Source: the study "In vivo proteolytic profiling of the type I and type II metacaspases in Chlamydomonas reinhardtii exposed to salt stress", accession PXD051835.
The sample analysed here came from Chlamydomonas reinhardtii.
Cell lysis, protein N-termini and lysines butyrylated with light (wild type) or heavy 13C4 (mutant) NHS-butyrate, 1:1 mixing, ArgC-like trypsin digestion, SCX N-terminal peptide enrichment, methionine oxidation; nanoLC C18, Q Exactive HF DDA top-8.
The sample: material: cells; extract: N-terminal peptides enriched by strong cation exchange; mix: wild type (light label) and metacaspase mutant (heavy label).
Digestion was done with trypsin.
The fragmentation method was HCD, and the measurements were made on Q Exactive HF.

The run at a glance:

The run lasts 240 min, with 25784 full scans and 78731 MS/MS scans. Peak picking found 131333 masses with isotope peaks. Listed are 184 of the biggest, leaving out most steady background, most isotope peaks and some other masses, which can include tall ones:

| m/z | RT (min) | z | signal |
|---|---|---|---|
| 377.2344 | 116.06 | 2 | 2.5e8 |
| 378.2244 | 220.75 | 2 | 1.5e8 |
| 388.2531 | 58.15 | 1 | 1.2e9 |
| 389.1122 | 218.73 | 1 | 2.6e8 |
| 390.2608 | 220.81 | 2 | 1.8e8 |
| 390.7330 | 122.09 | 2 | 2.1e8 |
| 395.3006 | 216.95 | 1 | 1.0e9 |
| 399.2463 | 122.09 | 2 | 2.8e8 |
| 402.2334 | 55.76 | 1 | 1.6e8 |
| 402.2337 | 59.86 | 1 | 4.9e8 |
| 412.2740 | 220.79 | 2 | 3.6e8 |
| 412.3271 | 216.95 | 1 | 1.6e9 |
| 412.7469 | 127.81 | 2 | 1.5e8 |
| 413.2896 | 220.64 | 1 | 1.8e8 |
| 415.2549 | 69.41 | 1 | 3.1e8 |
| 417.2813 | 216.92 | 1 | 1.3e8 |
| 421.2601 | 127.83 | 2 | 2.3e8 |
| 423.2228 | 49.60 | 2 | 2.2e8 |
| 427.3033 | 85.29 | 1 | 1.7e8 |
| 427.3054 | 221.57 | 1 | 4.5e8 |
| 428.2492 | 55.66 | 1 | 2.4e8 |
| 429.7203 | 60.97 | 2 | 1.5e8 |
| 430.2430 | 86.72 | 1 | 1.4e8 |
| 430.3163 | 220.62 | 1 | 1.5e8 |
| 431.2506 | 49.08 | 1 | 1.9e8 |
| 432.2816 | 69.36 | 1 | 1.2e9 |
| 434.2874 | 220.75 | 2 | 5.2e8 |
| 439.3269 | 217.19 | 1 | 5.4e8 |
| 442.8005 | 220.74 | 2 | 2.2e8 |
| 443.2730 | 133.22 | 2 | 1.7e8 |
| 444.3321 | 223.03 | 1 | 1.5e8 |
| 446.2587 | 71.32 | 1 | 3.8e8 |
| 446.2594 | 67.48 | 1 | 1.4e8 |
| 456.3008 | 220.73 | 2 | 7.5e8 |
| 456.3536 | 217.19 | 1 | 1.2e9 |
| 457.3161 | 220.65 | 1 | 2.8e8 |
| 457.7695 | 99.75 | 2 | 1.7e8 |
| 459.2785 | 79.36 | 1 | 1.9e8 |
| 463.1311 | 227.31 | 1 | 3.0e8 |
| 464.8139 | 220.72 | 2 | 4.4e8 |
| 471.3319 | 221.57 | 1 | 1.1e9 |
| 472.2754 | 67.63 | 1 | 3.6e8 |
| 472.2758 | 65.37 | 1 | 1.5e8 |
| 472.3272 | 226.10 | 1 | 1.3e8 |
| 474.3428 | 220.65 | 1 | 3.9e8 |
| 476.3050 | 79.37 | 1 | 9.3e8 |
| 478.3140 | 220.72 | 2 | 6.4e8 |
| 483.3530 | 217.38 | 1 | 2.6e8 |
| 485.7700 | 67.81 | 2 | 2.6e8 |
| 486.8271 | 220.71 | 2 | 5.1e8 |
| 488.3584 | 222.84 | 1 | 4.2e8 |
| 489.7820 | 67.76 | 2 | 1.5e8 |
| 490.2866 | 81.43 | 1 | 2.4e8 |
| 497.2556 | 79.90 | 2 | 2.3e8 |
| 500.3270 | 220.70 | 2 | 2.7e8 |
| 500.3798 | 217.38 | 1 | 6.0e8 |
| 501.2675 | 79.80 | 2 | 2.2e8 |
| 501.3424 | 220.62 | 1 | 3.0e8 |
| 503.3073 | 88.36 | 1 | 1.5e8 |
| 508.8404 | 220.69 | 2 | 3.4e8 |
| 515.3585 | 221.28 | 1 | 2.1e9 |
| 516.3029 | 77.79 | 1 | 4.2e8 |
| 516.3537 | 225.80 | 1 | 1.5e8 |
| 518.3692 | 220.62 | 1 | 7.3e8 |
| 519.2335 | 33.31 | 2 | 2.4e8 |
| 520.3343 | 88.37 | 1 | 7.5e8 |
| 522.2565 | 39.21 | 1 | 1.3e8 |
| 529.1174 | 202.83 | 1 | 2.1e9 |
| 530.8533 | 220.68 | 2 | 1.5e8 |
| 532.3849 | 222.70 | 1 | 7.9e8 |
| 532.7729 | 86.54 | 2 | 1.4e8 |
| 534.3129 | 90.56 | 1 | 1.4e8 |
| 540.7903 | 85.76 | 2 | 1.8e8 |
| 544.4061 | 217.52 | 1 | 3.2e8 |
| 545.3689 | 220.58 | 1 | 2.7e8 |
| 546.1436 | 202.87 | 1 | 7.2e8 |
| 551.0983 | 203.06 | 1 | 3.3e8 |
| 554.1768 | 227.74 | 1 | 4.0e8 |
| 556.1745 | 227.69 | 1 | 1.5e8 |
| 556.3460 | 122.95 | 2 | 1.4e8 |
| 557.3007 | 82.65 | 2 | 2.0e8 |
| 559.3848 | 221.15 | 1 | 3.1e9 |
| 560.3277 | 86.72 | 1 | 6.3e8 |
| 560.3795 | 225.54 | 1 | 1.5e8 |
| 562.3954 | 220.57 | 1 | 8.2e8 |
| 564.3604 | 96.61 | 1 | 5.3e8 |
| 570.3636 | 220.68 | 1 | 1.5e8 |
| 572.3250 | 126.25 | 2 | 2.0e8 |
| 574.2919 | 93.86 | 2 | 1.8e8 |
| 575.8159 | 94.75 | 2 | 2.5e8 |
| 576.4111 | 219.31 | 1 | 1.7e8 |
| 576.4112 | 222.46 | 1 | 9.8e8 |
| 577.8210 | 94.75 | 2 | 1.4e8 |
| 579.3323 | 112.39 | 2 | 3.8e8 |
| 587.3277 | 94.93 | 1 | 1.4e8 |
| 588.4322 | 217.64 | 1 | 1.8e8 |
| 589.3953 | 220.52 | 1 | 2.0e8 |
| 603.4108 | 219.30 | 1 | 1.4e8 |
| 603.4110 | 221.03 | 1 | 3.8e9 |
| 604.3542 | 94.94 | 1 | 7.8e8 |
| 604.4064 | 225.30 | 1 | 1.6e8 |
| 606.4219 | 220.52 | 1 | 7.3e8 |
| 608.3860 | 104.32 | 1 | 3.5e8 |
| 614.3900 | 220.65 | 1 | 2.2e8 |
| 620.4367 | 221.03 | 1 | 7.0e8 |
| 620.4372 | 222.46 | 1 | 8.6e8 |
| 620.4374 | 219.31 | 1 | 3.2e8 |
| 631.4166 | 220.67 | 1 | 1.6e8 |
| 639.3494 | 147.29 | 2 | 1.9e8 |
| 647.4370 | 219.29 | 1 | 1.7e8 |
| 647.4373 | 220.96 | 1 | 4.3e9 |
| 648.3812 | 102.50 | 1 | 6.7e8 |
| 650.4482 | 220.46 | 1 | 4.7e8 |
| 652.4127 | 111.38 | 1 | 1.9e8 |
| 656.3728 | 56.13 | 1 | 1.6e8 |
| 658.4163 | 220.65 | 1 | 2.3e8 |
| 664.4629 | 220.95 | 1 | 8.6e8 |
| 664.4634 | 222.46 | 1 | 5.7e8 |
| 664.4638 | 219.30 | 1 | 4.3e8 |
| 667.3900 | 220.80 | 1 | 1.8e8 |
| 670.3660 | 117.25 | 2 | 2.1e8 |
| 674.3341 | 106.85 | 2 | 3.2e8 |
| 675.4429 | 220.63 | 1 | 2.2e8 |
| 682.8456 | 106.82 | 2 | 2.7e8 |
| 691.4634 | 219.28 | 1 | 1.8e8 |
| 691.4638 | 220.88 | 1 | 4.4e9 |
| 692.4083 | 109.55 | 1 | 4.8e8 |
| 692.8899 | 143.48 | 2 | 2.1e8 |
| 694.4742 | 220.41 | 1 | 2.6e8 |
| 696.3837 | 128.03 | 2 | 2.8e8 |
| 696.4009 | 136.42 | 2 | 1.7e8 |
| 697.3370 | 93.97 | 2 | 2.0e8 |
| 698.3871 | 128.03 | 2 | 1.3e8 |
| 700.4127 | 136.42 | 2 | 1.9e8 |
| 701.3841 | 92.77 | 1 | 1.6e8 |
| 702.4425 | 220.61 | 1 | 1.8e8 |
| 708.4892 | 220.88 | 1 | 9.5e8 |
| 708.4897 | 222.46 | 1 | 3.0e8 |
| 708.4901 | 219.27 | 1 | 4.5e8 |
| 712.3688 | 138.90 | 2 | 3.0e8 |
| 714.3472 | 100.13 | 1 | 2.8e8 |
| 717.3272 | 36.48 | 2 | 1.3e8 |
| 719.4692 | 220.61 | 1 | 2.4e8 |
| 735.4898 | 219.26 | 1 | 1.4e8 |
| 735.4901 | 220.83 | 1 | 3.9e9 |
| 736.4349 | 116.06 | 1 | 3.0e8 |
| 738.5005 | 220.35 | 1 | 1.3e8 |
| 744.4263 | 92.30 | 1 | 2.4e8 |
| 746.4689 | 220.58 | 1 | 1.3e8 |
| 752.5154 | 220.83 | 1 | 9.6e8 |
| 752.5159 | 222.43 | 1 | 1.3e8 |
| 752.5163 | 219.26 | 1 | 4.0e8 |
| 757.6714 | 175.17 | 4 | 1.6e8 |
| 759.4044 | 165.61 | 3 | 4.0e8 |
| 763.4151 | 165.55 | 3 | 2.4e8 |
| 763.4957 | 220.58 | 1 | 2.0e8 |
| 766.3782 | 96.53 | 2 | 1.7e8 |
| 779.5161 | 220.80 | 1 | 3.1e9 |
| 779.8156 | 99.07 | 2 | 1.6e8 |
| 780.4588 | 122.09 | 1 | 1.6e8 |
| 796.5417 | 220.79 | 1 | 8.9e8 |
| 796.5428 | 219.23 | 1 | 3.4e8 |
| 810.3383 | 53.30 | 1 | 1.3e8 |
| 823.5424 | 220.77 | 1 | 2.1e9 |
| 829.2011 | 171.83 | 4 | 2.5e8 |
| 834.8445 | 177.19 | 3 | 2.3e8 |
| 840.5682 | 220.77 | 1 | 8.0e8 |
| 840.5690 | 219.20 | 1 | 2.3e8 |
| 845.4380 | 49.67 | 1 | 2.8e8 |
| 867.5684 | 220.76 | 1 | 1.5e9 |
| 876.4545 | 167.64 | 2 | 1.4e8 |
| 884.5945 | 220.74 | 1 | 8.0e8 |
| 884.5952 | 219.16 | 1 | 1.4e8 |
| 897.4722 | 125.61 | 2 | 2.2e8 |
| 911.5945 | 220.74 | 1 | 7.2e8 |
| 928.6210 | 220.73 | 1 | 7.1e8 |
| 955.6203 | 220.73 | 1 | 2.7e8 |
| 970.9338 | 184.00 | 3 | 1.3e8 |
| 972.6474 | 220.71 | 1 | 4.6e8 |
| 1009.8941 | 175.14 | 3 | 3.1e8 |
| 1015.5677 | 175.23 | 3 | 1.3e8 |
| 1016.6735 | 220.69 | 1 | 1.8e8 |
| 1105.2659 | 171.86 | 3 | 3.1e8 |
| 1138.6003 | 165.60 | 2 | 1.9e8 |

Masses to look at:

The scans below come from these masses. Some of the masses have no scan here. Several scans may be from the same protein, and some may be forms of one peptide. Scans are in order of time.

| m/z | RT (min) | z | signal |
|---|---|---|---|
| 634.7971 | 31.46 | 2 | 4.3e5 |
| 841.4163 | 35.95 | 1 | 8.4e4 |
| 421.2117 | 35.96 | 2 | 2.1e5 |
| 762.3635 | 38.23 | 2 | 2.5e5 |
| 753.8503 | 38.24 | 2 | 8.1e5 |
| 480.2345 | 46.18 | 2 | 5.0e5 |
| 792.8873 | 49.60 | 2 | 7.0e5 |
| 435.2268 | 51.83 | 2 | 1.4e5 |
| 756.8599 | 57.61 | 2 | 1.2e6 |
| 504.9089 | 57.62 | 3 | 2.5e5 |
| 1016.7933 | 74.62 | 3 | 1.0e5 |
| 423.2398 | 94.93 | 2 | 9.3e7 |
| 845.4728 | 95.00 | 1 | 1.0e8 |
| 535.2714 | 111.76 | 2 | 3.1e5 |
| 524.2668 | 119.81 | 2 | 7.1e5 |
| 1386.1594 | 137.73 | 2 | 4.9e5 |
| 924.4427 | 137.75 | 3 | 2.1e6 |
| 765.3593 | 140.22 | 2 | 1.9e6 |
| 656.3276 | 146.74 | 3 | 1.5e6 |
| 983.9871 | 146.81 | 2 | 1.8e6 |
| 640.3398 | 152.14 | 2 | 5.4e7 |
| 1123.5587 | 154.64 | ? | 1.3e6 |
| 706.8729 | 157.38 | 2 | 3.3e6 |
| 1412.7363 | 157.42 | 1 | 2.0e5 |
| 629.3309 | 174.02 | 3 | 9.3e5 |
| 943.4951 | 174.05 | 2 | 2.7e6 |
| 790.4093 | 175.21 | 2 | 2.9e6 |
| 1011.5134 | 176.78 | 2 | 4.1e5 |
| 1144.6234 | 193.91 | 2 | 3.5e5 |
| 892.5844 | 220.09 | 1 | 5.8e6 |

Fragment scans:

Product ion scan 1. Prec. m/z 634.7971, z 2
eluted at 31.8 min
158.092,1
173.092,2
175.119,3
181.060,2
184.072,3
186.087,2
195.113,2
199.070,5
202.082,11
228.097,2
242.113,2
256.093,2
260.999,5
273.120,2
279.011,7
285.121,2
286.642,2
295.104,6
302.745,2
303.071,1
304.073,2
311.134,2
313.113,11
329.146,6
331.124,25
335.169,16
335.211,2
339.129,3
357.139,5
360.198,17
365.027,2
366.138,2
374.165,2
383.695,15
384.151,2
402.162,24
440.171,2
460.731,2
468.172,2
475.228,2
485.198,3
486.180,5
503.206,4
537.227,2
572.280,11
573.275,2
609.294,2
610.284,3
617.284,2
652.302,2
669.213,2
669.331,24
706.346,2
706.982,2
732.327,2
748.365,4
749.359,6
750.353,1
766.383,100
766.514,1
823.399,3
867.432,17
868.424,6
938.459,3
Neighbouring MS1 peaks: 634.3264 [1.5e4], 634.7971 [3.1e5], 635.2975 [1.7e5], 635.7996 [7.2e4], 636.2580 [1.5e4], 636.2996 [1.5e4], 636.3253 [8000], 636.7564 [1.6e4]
Explained peaks: 175.12 = y1+ +R, 360.20 = y3+ +AN, 475.23 = y4+ +D, 572.28 = y5+ +P, 669.33 = y6+ +P, 335.17 = y6++, 766.38 = y7+ +P, 383.70 = y7++, 867.43 = y8+ +T, 938.46 = y9+ +A, 331.12 = b3+ +[Acetyl]-SSN, 402.16 = b4+ +A, 503.21 = b5+ +T, 158.09 = y1-NH3+, 652.30 = y6-NH3+, 749.36 = y7-NH3+, 460.73 = y9-H2O++, 199.07 = b2-H2O+, 313.11 = b3-H2O+, 384.15 = b4-H2O+, 485.20 = b5-H2O+, 486.18 = b5-NH3+, 374.17 = a4+, 173.09 = internal AT, 184.07 = internal SN-H2O, 186.09 = internal NA, 195.11 = internal PP, 202.08 = internal SN, 273.12 = internal SNA
ID: [Acetyl]-SSNATPPPDANR
Assignment confidence: 99%
Protein: 4-hydroxy-4-methyl-2-oxoglutarate aldolase (CHLRE_13g578150v5, A0A2K3D0A3)

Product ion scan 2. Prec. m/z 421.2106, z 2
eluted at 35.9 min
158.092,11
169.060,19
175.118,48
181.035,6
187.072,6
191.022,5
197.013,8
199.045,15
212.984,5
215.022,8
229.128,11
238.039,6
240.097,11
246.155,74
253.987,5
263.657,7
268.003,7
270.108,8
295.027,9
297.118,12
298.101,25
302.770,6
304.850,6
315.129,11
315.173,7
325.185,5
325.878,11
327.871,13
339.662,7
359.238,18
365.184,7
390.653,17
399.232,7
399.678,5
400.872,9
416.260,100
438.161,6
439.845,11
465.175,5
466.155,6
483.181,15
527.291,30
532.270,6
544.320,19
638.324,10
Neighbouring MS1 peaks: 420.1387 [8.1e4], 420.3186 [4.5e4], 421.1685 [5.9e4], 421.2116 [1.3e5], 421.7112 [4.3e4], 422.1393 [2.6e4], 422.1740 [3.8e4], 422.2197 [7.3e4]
Explained peaks: 175.12 = y1+ +R, 246.16 = y2+ +A, 359.24 = y3+ +L, 416.26 = y4+ +G, 544.32 = y5+ +Q, 169.06 = b2+ +[Gln->pyro-Glu]-QG, 298.10 = b3+ +E, 483.18 = b5+ +QG, 158.09 = y1-NH3+, 229.13 = y2-NH3+, 399.23 = y4-NH3+, 527.29 = y5-NH3+, 465.18 = b5-H2O+, 466.16 = b5-NH3+, 270.11 = a3+, 187.07 = internal GE, 297.12 = internal GEQ-H2O, 315.13 = internal GEQ
ID: [Gln->pyro-Glu]-QGEQGLAR
Assignment confidence: 99%
Protein: O-phosphoseryl-tRNA(Sec) selenium transferase (CHLRE_12g547750v5, A0A2K3D6E8)

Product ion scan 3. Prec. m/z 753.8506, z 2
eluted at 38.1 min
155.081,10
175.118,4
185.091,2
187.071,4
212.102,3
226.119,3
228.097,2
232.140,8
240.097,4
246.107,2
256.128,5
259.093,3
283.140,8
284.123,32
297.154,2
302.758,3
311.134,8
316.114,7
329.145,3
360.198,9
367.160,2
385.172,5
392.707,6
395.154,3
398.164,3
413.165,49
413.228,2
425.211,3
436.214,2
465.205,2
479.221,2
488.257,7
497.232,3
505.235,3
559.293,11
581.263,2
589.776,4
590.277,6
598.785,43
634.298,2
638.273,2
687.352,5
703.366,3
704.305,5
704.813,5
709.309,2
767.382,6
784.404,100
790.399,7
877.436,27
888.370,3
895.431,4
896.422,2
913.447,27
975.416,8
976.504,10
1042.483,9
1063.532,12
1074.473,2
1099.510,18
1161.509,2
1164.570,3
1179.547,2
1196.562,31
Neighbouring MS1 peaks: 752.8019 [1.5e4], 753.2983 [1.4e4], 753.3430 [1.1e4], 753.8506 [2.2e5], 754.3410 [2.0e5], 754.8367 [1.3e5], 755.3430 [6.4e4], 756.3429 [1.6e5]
Explained peaks: 175.12 = y1+ +R, 232.14 = y2+ +G, 360.20 = y3+ +Q, 488.26 = y4+ +Q, 559.29 = y5+ +A, 687.35 = y6+ +Q, 784.40 = y7+ +P, 392.71 = y7++, 913.45 = y8+ +E, 1042.48 = y9+ +E, 1099.51 = y10+ +G, 1196.56 = y11+ +P, 598.79 = y11++, 634.30 = y12++ +A, 240.10 = b3+ +[Gln->pyro-Glu]-QGA, 311.13 = b4+ +A, 465.21 = b6+ +PG, 767.38 = y7-NH3+, 895.43 = y8-H2O+, 896.42 = y8-NH3+, 589.78 = y11-H2O++, 590.28 = y11-NH3++, 212.10 = a3+, 283.14 = a4+, 155.08 = internal PG, 187.07 = internal GE, 226.12 = internal PQ, 259.09 = internal EE, 284.12 = internal PGE, 297.15 = internal PQA, 316.11 = internal GEE, 413.17 = internal PGEE, 425.21 = internal PQAQ, 638.27 = internal PGEEPQ
ID: [Gln->pyro-Glu]-QGAAPGEEPQAQQGR
Assignment confidence: 99%
Protein: Crooked neck protein (CHLRE_14g621000v5, A0A2K3CXZ4)

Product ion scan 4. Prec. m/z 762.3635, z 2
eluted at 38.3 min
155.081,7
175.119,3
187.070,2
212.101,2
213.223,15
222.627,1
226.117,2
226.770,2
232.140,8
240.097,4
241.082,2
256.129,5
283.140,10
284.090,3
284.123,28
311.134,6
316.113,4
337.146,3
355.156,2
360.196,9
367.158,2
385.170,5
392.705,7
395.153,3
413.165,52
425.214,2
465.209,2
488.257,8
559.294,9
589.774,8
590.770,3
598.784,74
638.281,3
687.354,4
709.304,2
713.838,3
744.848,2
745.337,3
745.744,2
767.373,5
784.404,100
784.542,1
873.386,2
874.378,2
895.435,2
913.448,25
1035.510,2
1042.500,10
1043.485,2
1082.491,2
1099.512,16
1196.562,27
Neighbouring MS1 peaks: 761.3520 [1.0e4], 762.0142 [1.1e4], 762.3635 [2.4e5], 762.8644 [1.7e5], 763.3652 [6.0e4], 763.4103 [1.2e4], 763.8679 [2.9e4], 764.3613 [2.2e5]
Against scan 3, this peptide measures about 17.03 Da heavier. The peaks in common include that scan's y6+, y7+, y7++, y8+, y9+, y10+, y11+ and y11++.
Explained peaks: 175.12 = y1+ +R, 232.14 = y2+ +G, 360.20 = y3+ +Q, 488.26 = y4+ +Q, 559.29 = y5+ +A, 687.35 = y6+ +Q, 784.40 = y7+ +P, 392.71 = y7++, 913.45 = y8+ +E, 1042.50 = y9+ +E, 1099.51 = y10+ +G, 1196.56 = y11+ +P, 598.78 = y11++, 425.21 = b5+, 767.37 = y7-NH3+, 895.44 = y8-H2O+, 1082.49 = y10-NH3+, 589.77 = y11-H2O++, 240.10 = b3-NH3+, 311.13 = b4-NH3+, 465.21 = b6-NH3+, 155.08 = internal PG, 187.07 = internal GE, 226.12 = internal PQ, 284.12 = internal PGE, 316.11 = internal GEE, 413.17 = internal PGEE, 638.28 = internal PGEEPQ
ID: QGAAPGEEPQAQQGR
Assignment confidence: 99%
Protein: Crooked neck protein (CHLRE_14g621000v5, A0A2K3CXZ4)

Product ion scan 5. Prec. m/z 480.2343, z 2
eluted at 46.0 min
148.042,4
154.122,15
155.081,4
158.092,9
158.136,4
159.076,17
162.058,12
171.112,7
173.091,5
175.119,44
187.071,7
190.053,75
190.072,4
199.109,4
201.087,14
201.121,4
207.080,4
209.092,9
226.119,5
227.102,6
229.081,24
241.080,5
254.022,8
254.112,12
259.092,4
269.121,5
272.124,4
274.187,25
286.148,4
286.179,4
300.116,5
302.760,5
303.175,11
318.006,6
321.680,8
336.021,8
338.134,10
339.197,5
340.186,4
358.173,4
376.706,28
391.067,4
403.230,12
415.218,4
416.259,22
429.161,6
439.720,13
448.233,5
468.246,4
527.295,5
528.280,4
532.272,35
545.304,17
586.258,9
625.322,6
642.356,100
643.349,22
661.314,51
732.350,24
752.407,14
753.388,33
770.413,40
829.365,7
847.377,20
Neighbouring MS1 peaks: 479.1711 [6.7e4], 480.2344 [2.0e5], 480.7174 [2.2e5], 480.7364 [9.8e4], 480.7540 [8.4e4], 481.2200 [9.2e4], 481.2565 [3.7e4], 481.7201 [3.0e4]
Explained peaks: 175.12 = y1+ +R, 303.18 = y2+ +Q, 416.26 = y3+ +L, 545.30 = y4+ +E, 642.36 = y5+ +P, 321.68 = y5++, 770.41 = y6+ +Q, 190.05 = b1+ +[Acetyl]-M[Oxidation], 158.09 = y1-NH3+, 286.15 = y2-NH3+, 527.30 = y4-H2O+, 528.28 = y4-NH3+, 625.32 = y5-NH3+, 752.41 = y6-H2O+, 753.39 = y6-NH3+, 376.71 = y6-H2O++, 254.11 = b2-CH4SO+, 162.06 = a1+, 448.23 = prec-CH4SO++, 199.11 = internal PE-CO, 209.09 = internal PE-H2O, 226.12 = internal QP, 227.10 = internal PE, 340.19 = internal PEL, 468.25 = internal QPEL
ID: [Acetyl]-M[Oxidation]QPELQR
Assignment confidence: 99%
Protein: Uncharacterized protein (CHLRE_11g480551v5, A0A2K3D8P9)

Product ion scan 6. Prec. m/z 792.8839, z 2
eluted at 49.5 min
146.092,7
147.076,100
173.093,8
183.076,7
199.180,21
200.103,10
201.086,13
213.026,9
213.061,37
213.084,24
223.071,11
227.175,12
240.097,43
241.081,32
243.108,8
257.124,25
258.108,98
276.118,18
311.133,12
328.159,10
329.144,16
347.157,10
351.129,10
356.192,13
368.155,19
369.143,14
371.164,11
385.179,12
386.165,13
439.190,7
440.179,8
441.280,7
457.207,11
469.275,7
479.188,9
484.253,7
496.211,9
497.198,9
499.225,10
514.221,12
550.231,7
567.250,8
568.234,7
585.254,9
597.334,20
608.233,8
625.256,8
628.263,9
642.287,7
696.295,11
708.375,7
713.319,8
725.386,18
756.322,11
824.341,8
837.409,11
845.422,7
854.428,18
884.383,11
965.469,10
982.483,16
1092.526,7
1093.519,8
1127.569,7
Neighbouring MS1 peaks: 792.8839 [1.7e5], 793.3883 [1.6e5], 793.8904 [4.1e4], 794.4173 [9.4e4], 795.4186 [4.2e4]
Explained peaks: 147.08 = y1+ +Q, 276.12 = y2+ +E, 347.16 = y3+ +A, 227.18 = b2+ +LL, 469.28 = b6+, 597.33 = b7+ +Q, 725.39 = b8+ +Q, 854.43 = b9+ +E, 982.48 = b10+ +Q, 258.11 = y2-H2O+, 329.14 = y3-H2O+, 457.21 = y4-H2O+, 585.25 = y5-H2O+, 713.32 = y6-H2O+, 708.38 = b8-NH3+, 837.41 = b9-NH3+, 965.47 = b10-NH3+, 1092.53 = b11-H2O+, 1093.52 = b11-NH3+, 199.18 = a2+, 441.28 = a6+, 173.09 = internal AE-CO, 183.08 = internal AE-H2O, 200.10 = internal AQ, 201.09 = internal AE, 243.11 = internal GGGA, 257.12 = internal QQ, 328.16 = internal AQQ, 368.16 = internal QQE-H2O, 385.18 = internal QQQ, 386.17 = internal QQE, 514.22 = internal QQEQ
ID: LLGGGAQQEQQQAEQ
Assignment confidence: 99%
Protein: m7GpppX diphosphatase (CHLRE_10g432650v5, A0A2K3D9Y9)

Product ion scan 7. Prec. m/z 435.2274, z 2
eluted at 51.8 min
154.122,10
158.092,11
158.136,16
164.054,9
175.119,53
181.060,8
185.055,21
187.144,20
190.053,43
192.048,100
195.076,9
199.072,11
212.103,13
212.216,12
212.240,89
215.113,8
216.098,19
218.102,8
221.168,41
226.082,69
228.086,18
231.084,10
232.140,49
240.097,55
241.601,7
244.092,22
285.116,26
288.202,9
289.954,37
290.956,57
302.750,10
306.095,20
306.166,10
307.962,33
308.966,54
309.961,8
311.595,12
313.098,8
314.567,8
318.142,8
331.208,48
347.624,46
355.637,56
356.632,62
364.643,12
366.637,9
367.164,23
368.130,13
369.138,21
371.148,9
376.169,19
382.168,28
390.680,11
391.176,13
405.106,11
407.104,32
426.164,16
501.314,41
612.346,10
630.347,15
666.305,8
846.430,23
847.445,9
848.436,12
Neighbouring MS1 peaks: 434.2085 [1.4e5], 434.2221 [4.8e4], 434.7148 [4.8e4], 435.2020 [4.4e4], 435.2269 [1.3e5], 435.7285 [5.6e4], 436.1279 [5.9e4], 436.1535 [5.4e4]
Explained peaks: 175.12 = y1+ +R, 232.14 = y2+ +G, 331.21 = y3+ +V, 501.31 = y5+ +GL, 630.35 = y6+ +E, 240.10 = b2+ +[Gln->pyro-Glu]-QQ, 369.14 = b3+ +E, 426.16 = b4+ +G, 158.09 = y1-NH3+, 215.11 = y2-NH3+, 612.35 = y6-H2O+, 212.10 = a2+
ID: [Gln->pyro-Glu]-QQEGLVGR
Assignment confidence: 85%
Protein: J domain-containing protein (CHLRE_11g467718v5, A8IK66)

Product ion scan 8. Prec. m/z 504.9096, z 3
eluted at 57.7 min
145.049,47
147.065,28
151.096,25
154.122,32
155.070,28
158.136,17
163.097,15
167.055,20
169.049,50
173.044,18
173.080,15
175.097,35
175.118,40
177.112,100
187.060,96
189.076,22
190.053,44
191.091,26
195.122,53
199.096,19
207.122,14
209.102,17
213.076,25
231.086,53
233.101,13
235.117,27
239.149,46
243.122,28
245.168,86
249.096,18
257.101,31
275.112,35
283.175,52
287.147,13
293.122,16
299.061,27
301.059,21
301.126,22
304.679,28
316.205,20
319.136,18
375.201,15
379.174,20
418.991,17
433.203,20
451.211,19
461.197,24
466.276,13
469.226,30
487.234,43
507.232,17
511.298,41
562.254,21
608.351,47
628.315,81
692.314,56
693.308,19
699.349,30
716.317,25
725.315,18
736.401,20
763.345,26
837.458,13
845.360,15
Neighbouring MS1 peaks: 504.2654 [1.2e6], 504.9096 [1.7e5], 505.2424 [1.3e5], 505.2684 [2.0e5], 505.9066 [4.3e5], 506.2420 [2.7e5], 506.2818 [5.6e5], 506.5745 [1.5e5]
Explained peaks: 175.12 = y1+ +R, 511.30 = y5+, 608.35 = y6+ +P, 304.68 = y6++, 837.46 = y9+ +TGA, 375.20 = y12+++ +TNA, 190.05 = b1+ +[Acetyl]-M[Oxidation]
ID: [Acetyl]-M[Oxidation]EATNATGAPPAAPR
Assignment confidence: 90%
Protein: Uncharacterized protein (CHLRE_02g107950v5, A8I3T1)

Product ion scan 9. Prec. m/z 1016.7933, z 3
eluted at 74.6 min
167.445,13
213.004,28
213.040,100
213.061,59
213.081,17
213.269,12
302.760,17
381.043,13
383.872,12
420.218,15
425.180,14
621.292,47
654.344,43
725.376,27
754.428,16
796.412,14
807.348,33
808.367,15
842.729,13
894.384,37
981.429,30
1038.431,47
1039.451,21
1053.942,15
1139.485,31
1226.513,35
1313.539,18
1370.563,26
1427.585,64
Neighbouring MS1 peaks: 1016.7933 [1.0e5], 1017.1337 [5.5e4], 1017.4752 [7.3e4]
Explained peaks: 420.22 = y4+, 621.29 = y7+ +GGS, 807.35 = y9+ +GE, 894.38 = y10+ +S, 981.43 = y11+ +S, 1038.43 = y12+ +G, 1139.49 = y13+ +T, 1226.51 = y14+ +S, 1313.54 = y15+ +S, 1370.56 = y16+ +G, 1427.59 = y17+ +G, 654.34 = b7+, 725.38 = b8+ +A, 796.41 = b9+ +A, 1053.94 = y23-H2O++
ID: SLDPAGLAAQQQGQQQGGSSTGSSGEGGSSSAR
Assignment confidence: 90%
Protein: Proteasome activator Blm10 mid region domain-containing protein (CHLRE_14g628702v5, A0A2K3CYI3)

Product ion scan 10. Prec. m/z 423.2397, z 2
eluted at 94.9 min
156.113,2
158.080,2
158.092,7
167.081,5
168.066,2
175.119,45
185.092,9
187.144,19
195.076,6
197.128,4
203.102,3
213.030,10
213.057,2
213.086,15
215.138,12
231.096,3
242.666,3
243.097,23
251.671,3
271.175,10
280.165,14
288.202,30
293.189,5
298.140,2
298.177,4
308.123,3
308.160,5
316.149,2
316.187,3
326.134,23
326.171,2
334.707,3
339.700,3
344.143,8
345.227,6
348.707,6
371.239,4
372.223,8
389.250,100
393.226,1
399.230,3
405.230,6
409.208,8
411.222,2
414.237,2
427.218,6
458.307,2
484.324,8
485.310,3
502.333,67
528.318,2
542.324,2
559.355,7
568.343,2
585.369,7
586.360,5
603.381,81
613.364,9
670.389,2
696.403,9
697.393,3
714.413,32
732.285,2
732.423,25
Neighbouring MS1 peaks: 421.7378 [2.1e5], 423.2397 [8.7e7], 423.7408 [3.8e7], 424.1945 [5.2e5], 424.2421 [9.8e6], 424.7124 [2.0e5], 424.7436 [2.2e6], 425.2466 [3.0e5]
Explained peaks: 175.12 = y1+ +R, 288.20 = y2+ +L, 389.25 = y3+ +T, 502.33 = y4+ +L, 251.67 = y4++, 603.38 = y5+ +T, 732.42 = y6+ +E, 243.10 = b2+ +[Acetyl]-AE, 344.14 = b3+ +T, 158.09 = y1-NH3+, 271.18 = y2-NH3+, 371.24 = y3-H2O+, 372.22 = y3-NH3+, 484.32 = y4-H2O+, 485.31 = y4-NH3+, 242.67 = y4-H2O++, 585.37 = y5-H2O+, 586.36 = y5-NH3+, 293.19 = y5-H2O++, 714.41 = y6-H2O+, 326.13 = b3-H2O+, 316.15 = a3+, 414.24 = prec-H2O++, 187.14 = internal TL-CO, 197.13 = internal TL-H2O, 203.10 = internal ET-CO, 213.09 = internal ET-H2O, 215.14 = internal TL, 231.10 = internal ET, 298.18 = internal TLT-H2O, 316.19 = internal TLT
ID: [Acetyl]-AETLTLR
Assignment confidence: 99%
Protein: Small ribosomal subunit protein RACK1 (GBLP, P25387)

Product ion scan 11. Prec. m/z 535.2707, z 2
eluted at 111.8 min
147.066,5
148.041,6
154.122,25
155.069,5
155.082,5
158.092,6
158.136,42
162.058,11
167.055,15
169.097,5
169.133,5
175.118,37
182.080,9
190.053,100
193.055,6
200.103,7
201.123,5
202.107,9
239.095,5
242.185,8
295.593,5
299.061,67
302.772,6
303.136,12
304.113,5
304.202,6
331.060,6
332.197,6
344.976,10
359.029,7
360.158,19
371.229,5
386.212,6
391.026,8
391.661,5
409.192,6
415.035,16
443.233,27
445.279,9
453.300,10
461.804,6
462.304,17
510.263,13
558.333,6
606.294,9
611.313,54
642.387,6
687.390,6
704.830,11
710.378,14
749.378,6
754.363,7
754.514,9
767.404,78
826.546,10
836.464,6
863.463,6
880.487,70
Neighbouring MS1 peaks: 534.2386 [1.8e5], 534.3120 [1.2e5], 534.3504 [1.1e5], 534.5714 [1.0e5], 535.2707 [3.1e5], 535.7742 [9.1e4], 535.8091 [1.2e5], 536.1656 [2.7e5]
Explained peaks: 175.12 = y1+ +R, 510.26 = y4+ +FTS, 611.31 = y5+ +T, 710.38 = y6+ +V, 767.40 = y7+ +G, 880.49 = y8+ +L, 190.05 = b1+ +[Acetyl]-M[Oxidation], 303.14 = b2+ +L, 360.16 = b3+ +G, 158.09 = y1-NH3+, 863.46 = y8-NH3+, 162.06 = a1+, 201.12 = internal VT, 371.23 = internal LGVT
ID: [Acetyl]-M[Oxidation]LGVTFTSR
Assignment confidence: 99%
Protein: Cwf19-like C-terminal domain-containing protein (CHLRE_17g741550v5, A0A2K3CRT7)

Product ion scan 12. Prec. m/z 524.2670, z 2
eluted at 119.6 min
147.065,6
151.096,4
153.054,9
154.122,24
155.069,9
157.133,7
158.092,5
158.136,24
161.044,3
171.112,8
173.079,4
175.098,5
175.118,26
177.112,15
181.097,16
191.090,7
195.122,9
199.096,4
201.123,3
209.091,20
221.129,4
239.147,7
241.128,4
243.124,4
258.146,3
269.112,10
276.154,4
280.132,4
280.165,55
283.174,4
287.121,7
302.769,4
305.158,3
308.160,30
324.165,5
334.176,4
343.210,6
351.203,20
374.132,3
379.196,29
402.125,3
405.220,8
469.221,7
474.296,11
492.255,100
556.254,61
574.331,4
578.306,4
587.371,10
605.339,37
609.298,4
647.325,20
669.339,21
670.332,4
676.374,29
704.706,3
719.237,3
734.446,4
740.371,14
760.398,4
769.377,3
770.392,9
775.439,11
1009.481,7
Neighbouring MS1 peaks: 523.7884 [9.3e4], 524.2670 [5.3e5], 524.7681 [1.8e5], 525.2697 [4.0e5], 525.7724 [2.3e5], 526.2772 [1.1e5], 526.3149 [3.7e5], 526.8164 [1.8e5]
Explained peaks: 175.12 = y1+ +R, 469.22 = y3+ +FM[Oxidation], 556.25 = y4+ +S, 669.34 = y5+ +I, 740.37 = y6+ +A, 209.09 = b2+ +[Gln->pyro-Glu]-QP, 308.16 = b3+ +V, 379.20 = b4+ +A, 158.09 = y1-NH3+, 405.22 = y3-CH4SO+, 492.26 = y4-CH4SO+, 605.34 = y5-CH4SO+, 676.37 = y6-CH4SO+, 775.44 = y7-CH4SO+, 181.10 = a2+, 280.17 = a3+, 351.20 = a4+
ID: [Gln->pyro-Glu]-QPVAISFM[Oxidation]R
Assignment confidence: 99%
Protein: Purple acid phosphatase (CHLRE_11g468500v5, A0A2K3D861)

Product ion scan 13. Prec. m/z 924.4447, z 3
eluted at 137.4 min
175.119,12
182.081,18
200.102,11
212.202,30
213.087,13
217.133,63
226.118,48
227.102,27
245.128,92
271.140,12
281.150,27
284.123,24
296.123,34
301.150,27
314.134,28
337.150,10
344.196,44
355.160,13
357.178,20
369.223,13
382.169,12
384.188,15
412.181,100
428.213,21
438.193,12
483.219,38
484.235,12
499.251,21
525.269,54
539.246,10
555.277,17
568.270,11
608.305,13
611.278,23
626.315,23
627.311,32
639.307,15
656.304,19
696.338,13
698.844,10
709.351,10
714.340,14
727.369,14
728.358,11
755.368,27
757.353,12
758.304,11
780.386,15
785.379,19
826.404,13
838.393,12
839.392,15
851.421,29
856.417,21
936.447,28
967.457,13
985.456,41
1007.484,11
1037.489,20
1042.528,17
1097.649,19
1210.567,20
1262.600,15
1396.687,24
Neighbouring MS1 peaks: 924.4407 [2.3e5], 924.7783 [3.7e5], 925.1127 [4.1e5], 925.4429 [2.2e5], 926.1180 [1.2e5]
Explained peaks: 182.08 = y1+ +Y, 281.15 = y2+ +V, 525.27 = y4+ +PF, 839.39 = y7+ +EGQ, 936.45 = y8+ +P, 1007.48 = y9+ +A, 357.18 = b3+ +VEQ, 428.21 = b4+ +A, 499.25 = b5+ +A, 627.31 = b6+ +Q, 714.34 = b7+ +S, 785.38 = b8+ +A, 856.42 = b9+ +A, 985.46 = b10+ +E, 1210.57 = b12+ +PQ, 200.10 = internal GAA, 271.14 = internal QAA, 284.12 = internal PEG, 296.12 = internal PDT-H2O, 314.13 = internal PDT, 337.15 = internal EPQ-H2O, 344.20 = internal PFV, 355.16 = internal EPQ, 412.18 = internal PEGQ, 539.25 = internal PQPDT, 555.28 = internal PDTLGA, 656.30 = internal PEGQPF
ID: VEQAAQSAAEPQPDTLGAAPEGQPFVY
Assignment confidence: 99%
Protein: Ribosomal protein S1 homologue (S1, Q70DX8)

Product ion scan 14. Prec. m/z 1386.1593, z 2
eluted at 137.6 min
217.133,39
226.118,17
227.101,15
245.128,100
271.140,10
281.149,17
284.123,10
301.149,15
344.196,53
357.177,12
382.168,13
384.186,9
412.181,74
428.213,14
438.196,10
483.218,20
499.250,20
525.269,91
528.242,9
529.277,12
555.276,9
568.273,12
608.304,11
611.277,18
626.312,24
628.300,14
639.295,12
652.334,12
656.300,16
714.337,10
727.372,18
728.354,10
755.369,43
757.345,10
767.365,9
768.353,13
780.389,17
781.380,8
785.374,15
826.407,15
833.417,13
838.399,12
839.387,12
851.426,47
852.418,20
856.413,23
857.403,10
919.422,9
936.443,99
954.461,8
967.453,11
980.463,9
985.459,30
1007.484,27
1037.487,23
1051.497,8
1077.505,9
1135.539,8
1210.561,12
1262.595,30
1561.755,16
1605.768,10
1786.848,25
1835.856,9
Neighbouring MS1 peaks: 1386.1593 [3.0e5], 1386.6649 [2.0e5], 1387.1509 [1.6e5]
The same neutral mass as scan 13, at another charge and at about the same time. Recurring here: that scan's b9+, b10+, b12+, y2+, y4+, y7+, y8+ and y9+.
Explained peaks: 281.15 = y2+ +VY, 525.27 = y4+ +PF, 839.39 = y7+ +EGQ, 936.44 = y8+ +P, 1007.48 = y9+ +A, 1135.54 = y11+ +GA, 1561.76 = y15+, 1786.85 = y17+ +PQ, 357.18 = b3+ +VEQ, 428.21 = b4+ +A, 499.25 = b5+ +A, 714.34 = b7+ +QS, 785.37 = b8+ +A, 856.41 = b9+ +A, 985.46 = b10+ +E, 1210.56 = b12+ +PQ, 1835.86 = b19+, 919.42 = y8-NH3+, 767.37 = b8-H2O+, 768.35 = b8-NH3+, 838.40 = b9-H2O+, 967.45 = b10-H2O+, 271.14 = internal QAA, 284.12 = internal PEG, 344.20 = internal PFV, 412.18 = internal PEGQ, 438.20 = internal PQPD, 555.28 = internal PDTLGA, 656.30 = internal PEGQPF
ID: VEQAAQSAAEPQPDTLGAAPEGQPFVY
Assignment confidence: 99%
Protein: Ribosomal protein S1 homologue (S1, Q70DX8)

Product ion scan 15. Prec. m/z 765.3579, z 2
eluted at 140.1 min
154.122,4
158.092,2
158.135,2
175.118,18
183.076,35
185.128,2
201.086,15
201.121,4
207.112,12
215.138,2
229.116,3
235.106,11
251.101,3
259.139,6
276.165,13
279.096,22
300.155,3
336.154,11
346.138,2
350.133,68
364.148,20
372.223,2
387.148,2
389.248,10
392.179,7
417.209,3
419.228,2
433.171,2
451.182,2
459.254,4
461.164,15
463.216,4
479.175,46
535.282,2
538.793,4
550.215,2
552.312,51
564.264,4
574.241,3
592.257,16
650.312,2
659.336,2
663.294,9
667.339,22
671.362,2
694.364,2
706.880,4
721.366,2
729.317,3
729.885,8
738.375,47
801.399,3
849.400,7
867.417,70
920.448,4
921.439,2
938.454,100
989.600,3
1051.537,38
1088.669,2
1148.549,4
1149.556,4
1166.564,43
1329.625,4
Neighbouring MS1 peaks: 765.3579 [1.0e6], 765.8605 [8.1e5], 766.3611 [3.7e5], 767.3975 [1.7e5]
Explained peaks: 175.12 = y1+ +R, 276.17 = y2+ +T, 389.25 = y3+ +L, 552.31 = y4+ +Y, 667.34 = y5+ +D, 738.38 = y6+ +A, 867.42 = y7+ +E, 938.45 = y8+ +A, 1051.54 = y9+ +L, 1166.56 = y10+ +D, 1329.63 = y11+ +Y, 201.09 = b2+ +[Acetyl]-SA, 364.15 = b3+ +Y, 479.18 = b4+ +D, 592.26 = b5+ +L, 663.29 = b6+ +A, 158.09 = y1-NH3+, 259.14 = y2-NH3+, 372.22 = y3-NH3+, 535.28 = y4-NH3+, 650.31 = y5-NH3+, 849.40 = y7-H2O+, 920.45 = y8-H2O+, 1148.55 = y10-H2O+, 183.08 = b2-H2O+, 346.14 = b3-H2O+, 461.16 = b4-H2O+, 336.15 = a3+, 451.18 = a4+, 564.26 = a5+, 185.13 = internal LA, 201.12 = internal DL-CO, 207.11 = internal AY-CO, 215.14 = internal LT, 229.12 = internal DL, 235.11 = internal AY, 251.10 = internal YD-CO, 279.10 = internal YD, 300.16 = internal DLA, 350.13 = internal AYD, 387.15 = internal AEAD, 392.18 = internal YDL, 463.22 = internal AYDL, 1149.56 = y10-H2O+ M+1
ID: [Acetyl]-SAYDLAEADYLTR
Assignment confidence: 99%
Protein: SAM domain-containing protein (CHLRE_16g687182v5, A0A2K3CW56)

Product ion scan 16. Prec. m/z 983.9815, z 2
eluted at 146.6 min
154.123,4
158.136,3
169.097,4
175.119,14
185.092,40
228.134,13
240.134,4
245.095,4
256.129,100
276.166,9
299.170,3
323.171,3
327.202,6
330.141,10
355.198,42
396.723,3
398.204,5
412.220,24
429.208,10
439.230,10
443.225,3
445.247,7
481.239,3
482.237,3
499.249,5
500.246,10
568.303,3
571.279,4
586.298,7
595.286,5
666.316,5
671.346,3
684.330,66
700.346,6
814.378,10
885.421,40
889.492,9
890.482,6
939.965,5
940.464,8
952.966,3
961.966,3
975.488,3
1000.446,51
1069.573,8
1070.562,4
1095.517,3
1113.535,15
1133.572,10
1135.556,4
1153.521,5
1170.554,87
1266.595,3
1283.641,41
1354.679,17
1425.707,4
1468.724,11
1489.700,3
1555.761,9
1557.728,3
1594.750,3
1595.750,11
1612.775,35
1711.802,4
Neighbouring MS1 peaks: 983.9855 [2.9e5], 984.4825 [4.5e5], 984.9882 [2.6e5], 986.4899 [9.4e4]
Explained peaks: 175.12 = y1+ +R, 276.17 = y2+ +T, 439.23 = y3+ +Y, 586.30 = y4+ +F, 700.35 = y5+ +N, 814.38 = y6+ +N, 885.42 = y7+ +A, 1000.45 = y8+ +D, 1113.54 = y9+ +I, 1170.55 = y10+ +G, 1283.64 = y11+ +L, 1354.68 = y12+ +A, 1468.72 = y13+ +N, 1555.76 = y14+ +S, 1612.78 = y15+ +G, 185.09 = b2+ +[Acetyl]-AA, 256.13 = b3+ +A, 355.20 = b4+ +V, 412.22 = b5+ +G, 499.25 = b6+ +S, 684.33 = b8+ +NA, 1095.52 = y9-H2O+, 1153.52 = y10-NH3+, 1594.75 = y15-H2O+, 1595.75 = y15-NH3+, 481.24 = b6-H2O+, 595.29 = b7-H2O+, 666.32 = b8-H2O+, 228.13 = a3+, 327.20 = a4+, 299.17 = internal NAL, 330.14 = internal GSNA
ID: [Acetyl]-AAAVGSNALGIDANNFYTR
Assignment confidence: 99%
Protein: Uncharacterized protein (CHLRE_03g176050v5, A0A2K3DXE1)

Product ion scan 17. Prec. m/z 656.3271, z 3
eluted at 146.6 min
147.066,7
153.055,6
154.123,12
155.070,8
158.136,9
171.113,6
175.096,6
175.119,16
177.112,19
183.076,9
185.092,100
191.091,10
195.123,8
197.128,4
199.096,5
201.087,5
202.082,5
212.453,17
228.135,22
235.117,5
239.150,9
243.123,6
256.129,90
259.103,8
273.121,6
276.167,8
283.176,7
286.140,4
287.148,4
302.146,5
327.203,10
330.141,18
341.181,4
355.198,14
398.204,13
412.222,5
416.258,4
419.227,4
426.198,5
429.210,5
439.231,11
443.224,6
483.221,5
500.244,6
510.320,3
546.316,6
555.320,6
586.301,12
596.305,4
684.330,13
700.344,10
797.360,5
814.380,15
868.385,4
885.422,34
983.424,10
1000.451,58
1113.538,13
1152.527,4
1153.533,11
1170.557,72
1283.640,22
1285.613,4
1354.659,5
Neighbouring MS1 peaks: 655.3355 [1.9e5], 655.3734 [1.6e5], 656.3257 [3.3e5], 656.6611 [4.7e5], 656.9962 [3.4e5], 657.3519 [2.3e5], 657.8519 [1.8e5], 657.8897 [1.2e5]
The same neutral mass as scan 16, at another charge and at about the same time. The peaks in common include that scan's y4+, y5+, y6+, y7+, y8+, y9+, y10+ and y11+.
Explained peaks: 175.12 = y1+ +R, 276.17 = y2+ +T, 439.23 = y3+ +Y, 586.30 = y4+ +F, 700.34 = y5+ +N, 814.38 = y6+ +N, 885.42 = y7+ +A, 1000.45 = y8+ +D, 1113.54 = y9+ +I, 1170.56 = y10+ +G, 1283.64 = y11+ +L, 185.09 = b2+ +[Acetyl]-AA, 256.13 = b3+ +A, 355.20 = b4+ +V, 412.22 = b5+ +G, 684.33 = b8+ +SNA, 797.36 = y6-NH3+, 983.42 = y8-NH3+, 1153.53 = y10-NH3+, 228.14 = a3+, 327.20 = a4+, 171.11 = internal AV, 202.08 = internal SN, 259.10 = internal GSN, 273.12 = internal SNA, 286.14 = internal GID, 330.14 = internal GSNA
ID: [Acetyl]-AAAVGSNALGIDANNFYTR
Assignment confidence: 99%
Protein: Uncharacterized protein (CHLRE_03g176050v5, A0A2K3DXE1)

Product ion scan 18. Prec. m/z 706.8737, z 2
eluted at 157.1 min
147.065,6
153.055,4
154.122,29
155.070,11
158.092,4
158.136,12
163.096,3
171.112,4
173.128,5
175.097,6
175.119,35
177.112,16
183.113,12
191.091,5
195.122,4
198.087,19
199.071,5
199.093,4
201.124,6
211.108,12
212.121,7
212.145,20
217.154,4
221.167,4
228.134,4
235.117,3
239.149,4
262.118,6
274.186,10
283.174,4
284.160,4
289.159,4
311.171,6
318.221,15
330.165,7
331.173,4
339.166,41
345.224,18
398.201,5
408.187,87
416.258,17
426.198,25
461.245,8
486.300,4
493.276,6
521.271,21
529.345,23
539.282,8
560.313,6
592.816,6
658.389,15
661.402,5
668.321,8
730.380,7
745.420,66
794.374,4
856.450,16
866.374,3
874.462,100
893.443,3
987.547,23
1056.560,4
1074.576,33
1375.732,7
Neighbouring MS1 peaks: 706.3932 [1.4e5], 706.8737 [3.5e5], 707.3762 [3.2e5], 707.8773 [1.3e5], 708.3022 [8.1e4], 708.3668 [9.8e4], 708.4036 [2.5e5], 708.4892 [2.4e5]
Explained peaks: 175.12 = y1+ +R, 274.19 = y2+ +V, 345.22 = y3+ +A, 416.26 = y4+ +A, 529.35 = y5+ +L, 658.39 = y6+ +E, 745.42 = y7+ +S, 874.46 = y8+ +E, 987.55 = y9+ +L, 1074.58 = y10+ +S, 211.11 = b2+ +[Gln->pyro-Glu]-QV, 339.17 = b3+ +Q, 426.20 = b4+ +S, 539.28 = b5+ +L, 668.32 = b6+ +E, 158.09 = y1-NH3+, 856.45 = y8-H2O+, 1056.56 = y10-H2O+, 592.82 = y11-H2O++, 408.19 = b4-H2O+, 521.27 = b5-H2O+, 183.11 = a2+, 311.17 = a3+, 398.20 = a4+, 171.11 = internal AV, 173.13 = internal SL-CO, 201.12 = internal SL, 228.13 = internal VQ, 330.17 = internal SLE
ID: [Gln->pyro-Glu]-QVQSLESELAAVR
Assignment confidence: 99%
Protein: CBM20 domain-containing protein (CHLRE_09g394547v5, A0A2K3DEF9)

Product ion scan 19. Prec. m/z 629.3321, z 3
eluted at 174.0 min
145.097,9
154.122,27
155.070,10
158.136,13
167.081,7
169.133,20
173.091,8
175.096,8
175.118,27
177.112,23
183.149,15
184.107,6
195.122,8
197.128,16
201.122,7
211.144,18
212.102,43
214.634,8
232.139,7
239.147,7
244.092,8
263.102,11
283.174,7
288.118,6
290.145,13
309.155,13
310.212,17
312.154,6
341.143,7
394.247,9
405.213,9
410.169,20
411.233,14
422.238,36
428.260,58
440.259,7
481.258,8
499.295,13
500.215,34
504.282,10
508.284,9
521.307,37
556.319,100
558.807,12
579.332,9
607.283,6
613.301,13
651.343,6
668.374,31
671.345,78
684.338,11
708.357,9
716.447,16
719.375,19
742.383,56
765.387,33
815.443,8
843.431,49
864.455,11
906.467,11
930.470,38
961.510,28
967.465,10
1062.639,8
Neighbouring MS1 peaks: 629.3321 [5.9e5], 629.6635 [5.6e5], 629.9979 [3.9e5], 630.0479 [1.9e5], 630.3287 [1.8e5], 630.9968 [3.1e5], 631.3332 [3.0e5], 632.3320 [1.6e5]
Explained peaks: 175.12 = y1+ +R, 232.14 = y2+ +G, 428.26 = y4+ +PV, 214.63 = y4++, 499.30 = y5+ +A, 556.32 = y6+ +G, 671.35 = y7+ +D, 742.38 = y8+ +A, 843.43 = y9+ +T, 212.10 = b2+ +PN, 309.16 = b3+ +P, 422.24 = b4+ +I, 521.31 = b5+ +V, 668.37 = b6+ +F, 815.44 = b7+ +F, 930.47 = b8+ +D, 411.23 = y4-NH3+, 405.21 = b4-NH3+, 504.28 = b5-NH3+, 651.34 = b6-NH3+, 184.11 = a2+, 145.10 = internal TA-CO, 169.13 = internal PV-CO, 173.09 = internal TA, 183.15 = internal PI-CO, 197.13 = internal PV, 211.14 = internal PI, 244.09 = internal ADG, 263.10 = internal FD, 288.12 = internal TAD, 310.21 = internal PIV, 341.14 = internal DGAP, 410.17 = internal FFD, 719.38 = internal PIVFFD
ID: PNPIVFFDITADGAPVGR
Assignment confidence: 99%
Protein: Peptidyl-prolyl cis-trans isomerase (cyp1, O65104)

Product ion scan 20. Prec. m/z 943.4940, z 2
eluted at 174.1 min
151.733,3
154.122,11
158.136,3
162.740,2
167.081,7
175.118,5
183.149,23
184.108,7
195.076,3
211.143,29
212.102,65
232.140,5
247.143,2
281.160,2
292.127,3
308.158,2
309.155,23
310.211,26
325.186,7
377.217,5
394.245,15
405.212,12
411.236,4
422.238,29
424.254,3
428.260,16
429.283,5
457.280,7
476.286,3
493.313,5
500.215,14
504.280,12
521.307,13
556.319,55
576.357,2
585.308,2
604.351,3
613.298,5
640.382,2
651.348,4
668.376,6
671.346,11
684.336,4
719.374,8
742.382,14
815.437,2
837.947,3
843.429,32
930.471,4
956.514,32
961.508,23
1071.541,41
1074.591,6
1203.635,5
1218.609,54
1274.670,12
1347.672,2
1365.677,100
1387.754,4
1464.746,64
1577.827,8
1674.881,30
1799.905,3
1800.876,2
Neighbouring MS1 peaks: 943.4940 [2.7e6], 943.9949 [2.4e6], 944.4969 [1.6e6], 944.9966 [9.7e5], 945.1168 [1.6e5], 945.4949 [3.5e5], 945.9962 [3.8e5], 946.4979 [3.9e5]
The same neutral mass as scan 19, in a different charge state and at about the same time. The peaks in common include scan 19's b8+, y1+, y2+, y4+, y6+, y7+, y8+ and y9+.
Explained peaks: 175.12 = y1+ +R, 232.14 = y2+ +G, 428.26 = y4+ +PV, 556.32 = y6+ +GA, 671.35 = y7+ +D, 742.38 = y8+ +A, 843.43 = y9+ +T, 956.51 = y10+ +I, 1071.54 = y11+ +D, 1218.61 = y12+ +F, 1365.68 = y13+ +F, 1464.75 = y14+ +V, 1577.83 = y15+ +I, 1674.88 = y16+ +P, 837.95 = y16++, 212.10 = b2+ +PN, 309.16 = b3+ +P, 422.24 = b4+ +I, 521.31 = b5+ +V, 668.38 = b6+ +F, 815.44 = b7+ +F, 930.47 = b8+ +D, 411.24 = y4-NH3+, 1347.67 = y13-H2O+, 195.08 = b2-NH3+, 292.13 = b3-NH3+, 405.21 = b4-NH3+, 504.28 = b5-NH3+, 651.35 = b6-NH3+, 184.11 = a2+, 281.16 = a3+, 394.25 = a4+, 493.31 = a5+, 640.38 = a6+, 183.15 = internal PI-CO, 211.14 = internal PI, 247.14 = internal VF, 310.21 = internal PIV, 325.19 = internal NPI, 424.25 = internal NPIV, 457.28 = internal PIVF, 604.35 = internal PIVFF, 719.37 = internal PIVFFD
ID: PNPIVFFDITADGAPVGR
Assignment confidence: 98%
Protein: Peptidyl-prolyl cis-trans isomerase (cyp1, O65104)

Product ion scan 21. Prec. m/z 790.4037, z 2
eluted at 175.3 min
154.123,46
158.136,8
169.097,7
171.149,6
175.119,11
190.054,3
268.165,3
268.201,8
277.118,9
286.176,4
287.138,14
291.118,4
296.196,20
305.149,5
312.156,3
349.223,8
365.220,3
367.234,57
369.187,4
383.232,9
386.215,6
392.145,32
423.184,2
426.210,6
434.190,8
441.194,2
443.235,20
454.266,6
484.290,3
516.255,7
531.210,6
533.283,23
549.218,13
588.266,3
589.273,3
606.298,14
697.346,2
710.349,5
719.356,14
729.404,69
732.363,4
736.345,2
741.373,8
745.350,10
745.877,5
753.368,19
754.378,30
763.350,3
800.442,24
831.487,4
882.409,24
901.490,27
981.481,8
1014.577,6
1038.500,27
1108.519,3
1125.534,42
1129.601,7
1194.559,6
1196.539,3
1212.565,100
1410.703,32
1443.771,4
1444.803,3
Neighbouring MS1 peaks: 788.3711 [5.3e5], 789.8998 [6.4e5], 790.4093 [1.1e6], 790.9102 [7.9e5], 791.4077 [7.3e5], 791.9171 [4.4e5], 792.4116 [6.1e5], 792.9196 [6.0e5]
Explained peaks: 175.12 = y1+ +R, 386.22 = y3+ +PN, 443.24 = y4+ +G, 606.30 = y5+ +Y, 753.37 = y6+ +F, 882.41 = y7+ +E, 981.48 = y8+ +V, 1038.50 = y9+ +G, 1125.53 = y10+ +S, 1212.57 = y11+ +S, 719.36 = y13++ +PK, 369.19 = y3-NH3+, 426.21 = y4-NH3+, 589.27 = y5-NH3+, 736.35 = y6-NH3+, 710.35 = y13-H2O++, 745.88 = y14-H2O++
ID: AAPKSSGVEFYGPNR
Assignment confidence: 99%
Protein: Chlorophyll a-b binding protein of LHCII type I, chloroplastic (cabII-1, P14273)

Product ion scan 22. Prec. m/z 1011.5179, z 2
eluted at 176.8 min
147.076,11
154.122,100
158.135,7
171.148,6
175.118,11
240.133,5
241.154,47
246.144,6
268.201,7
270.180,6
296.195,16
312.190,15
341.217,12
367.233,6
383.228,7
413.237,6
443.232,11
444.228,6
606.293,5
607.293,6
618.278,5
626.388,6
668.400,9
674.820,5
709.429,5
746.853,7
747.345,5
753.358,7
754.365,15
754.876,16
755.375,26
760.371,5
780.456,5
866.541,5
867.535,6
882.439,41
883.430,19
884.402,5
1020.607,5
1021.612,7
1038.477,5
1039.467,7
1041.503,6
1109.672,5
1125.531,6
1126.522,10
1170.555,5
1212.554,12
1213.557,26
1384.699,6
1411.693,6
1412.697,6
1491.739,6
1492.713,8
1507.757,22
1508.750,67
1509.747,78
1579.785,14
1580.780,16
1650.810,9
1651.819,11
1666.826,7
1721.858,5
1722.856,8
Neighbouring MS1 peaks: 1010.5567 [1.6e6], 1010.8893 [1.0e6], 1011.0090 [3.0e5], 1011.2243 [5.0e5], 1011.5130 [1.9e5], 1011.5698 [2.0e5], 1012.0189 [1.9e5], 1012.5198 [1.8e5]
Against scan 21, the neutral mass is about 442.23 Da heavier. Shared peaks include that scan's y1+, y4+, y5+, y6+, y9+, y10+ and y11+.
Explained peaks: 175.12 = y1+ +R, 443.23 = y4+ +GPN, 606.29 = y5+ +Y, 753.36 = y6+ +F, 1038.48 = y9+ +GVE, 1125.53 = y10+ +S, 1212.55 = y11+ +S, 1508.75 = y14+ +APK, 754.88 = y14++, 1650.81 = y16+ +AA, 1579.79 = b16+, 1491.74 = y14-NH3+, 755.38 = y14++ M+1, 1509.75 = y14+ M+1, 1580.78 = b16+ M+1, 1651.82 = y16+ M+1
ID: TAAKAAAPKSSGVEFYGPNR
Assignment confidence: 85%
Protein: Chlorophyll a-b binding protein of LHCII type I, chloroplastic (cabII-1, P14273)

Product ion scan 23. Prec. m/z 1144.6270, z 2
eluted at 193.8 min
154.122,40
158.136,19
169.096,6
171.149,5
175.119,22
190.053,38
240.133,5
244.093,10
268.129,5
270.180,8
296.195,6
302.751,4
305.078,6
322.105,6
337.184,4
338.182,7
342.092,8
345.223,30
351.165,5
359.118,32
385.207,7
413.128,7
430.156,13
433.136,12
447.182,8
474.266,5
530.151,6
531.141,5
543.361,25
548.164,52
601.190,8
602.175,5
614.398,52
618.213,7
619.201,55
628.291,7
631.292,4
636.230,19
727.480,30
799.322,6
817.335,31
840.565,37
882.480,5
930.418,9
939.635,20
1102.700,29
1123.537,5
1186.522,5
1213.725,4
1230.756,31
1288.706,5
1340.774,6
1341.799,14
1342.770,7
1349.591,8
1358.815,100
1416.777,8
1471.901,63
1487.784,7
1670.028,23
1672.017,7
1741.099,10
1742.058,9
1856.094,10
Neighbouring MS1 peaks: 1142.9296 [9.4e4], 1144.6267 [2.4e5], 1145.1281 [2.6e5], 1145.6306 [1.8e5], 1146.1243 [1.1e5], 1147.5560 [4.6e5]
Explained peaks: none
ID: no reliable match

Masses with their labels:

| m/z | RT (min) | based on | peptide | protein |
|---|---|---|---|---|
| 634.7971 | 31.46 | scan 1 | [Acetyl]-SSNATPPPDANR | 4-hydroxy-4-methyl-2-oxoglutarate aldolase (A0A2K3D0A3) |
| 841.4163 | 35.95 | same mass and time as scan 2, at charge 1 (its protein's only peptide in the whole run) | [Gln->pyro-Glu]-QGEQGLAR | O-phosphoseryl-tRNA(Sec) selenium transferase (A0A2K3D6E8) (rests on one peptide) |
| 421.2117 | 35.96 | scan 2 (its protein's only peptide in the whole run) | [Gln->pyro-Glu]-QGEQGLAR | O-phosphoseryl-tRNA(Sec) selenium transferase (A0A2K3D6E8) (rests on one peptide) |
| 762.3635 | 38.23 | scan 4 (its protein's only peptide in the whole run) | QGAAPGEEPQAQQGR | Crooked neck protein (A0A2K3CXZ4) (rests on one peptide) |
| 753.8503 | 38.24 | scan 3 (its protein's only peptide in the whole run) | [Gln->pyro-Glu]-QGAAPGEEPQAQQGR | Crooked neck protein (A0A2K3CXZ4) (rests on one peptide) |
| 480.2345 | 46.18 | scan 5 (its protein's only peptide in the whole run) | [Acetyl]-M[Oxidation]QPELQR | Uncharacterized protein (A0A2K3D8P9) (rests on one peptide) |
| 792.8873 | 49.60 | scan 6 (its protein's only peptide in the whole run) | LLGGGAQQEQQQAEQ | m7GpppX diphosphatase (A0A2K3D9Y9) (rests on one peptide) |
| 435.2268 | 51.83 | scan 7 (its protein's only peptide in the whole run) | [Gln->pyro-Glu]-QQEGLVGR | J domain-containing protein (A8IK66) (rests on one peptide) |
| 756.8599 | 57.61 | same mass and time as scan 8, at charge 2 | [Acetyl]-M[Oxidation]EATNATGAPPAAPR | Uncharacterized protein (A8I3T1) |
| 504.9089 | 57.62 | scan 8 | [Acetyl]-M[Oxidation]EATNATGAPPAAPR | Uncharacterized protein (A8I3T1) |
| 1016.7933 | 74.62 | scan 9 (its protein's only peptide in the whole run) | SLDPAGLAAQQQGQQQGGSSTGSSGEGGSSSAR | Proteasome activator Blm10 mid region domain-containing protein (A0A2K3CYI3) (rests on one peptide) |
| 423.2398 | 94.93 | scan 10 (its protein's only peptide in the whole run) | [Acetyl]-AETLTLR | GBLP (rests on one peptide) |
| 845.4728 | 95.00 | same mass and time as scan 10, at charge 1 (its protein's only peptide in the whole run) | [Acetyl]-AETLTLR | GBLP (rests on one peptide) |
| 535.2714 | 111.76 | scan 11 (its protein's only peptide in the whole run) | [Acetyl]-M[Oxidation]LGVTFTSR | Cwf19-like C-terminal domain-containing protein (A0A2K3CRT7) (rests on one peptide) |
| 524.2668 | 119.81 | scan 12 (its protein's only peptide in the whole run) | [Gln->pyro-Glu]-QPVAISFM[Oxidation]R | Purple acid phosphatase (A0A2K3D861) (rests on one peptide) |
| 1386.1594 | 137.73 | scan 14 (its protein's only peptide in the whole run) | VEQAAQSAAEPQPDTLGAAPEGQPFVY | Ribosomal protein S1 homologue (Q70DX8) (rests on one peptide) |
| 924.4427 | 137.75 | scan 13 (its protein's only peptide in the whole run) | VEQAAQSAAEPQPDTLGAAPEGQPFVY | Ribosomal protein S1 homologue (Q70DX8) (rests on one peptide) |
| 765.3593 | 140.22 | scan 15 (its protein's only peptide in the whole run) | [Acetyl]-SAYDLAEADYLTR | SAM domain-containing protein (A0A2K3CW56) (rests on one peptide) |
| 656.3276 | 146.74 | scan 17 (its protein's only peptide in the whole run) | [Acetyl]-AAAVGSNALGIDANNFYTR | Uncharacterized protein (A0A2K3DXE1) (rests on one peptide) |
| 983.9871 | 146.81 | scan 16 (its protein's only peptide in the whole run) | [Acetyl]-AAAVGSNALGIDANNFYTR | Uncharacterized protein (A0A2K3DXE1) (rests on one peptide) |
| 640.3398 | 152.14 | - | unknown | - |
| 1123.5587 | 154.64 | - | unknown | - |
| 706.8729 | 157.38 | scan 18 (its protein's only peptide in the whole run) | [Gln->pyro-Glu]-QVQSLESELAAVR | CBM20 domain-containing protein (A0A2K3DEF9) (rests on one peptide) |
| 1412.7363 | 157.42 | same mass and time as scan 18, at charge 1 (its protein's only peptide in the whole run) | [Gln->pyro-Glu]-QVQSLESELAAVR | CBM20 domain-containing protein (A0A2K3DEF9) (rests on one peptide) |
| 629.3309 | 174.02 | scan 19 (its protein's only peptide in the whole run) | PNPIVFFDITADGAPVGR | cyp1 (rests on one peptide) |
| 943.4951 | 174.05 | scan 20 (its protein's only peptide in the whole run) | PNPIVFFDITADGAPVGR | cyp1 (rests on one peptide) |
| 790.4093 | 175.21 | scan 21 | AAPKSSGVEFYGPNR | cabII-1 |
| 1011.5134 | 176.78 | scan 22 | TAAKAAAPKSSGVEFYGPNR | cabII-1 |
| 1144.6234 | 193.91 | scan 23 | unknown | - |
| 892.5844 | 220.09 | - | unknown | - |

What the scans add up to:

- Scans 21 and 22: 2 peptides of Chlorophyll a-b binding protein of LHCII type I, chloroplastic (cabII-1, P14273). These scans cover residues 22-41 of its 253 residues.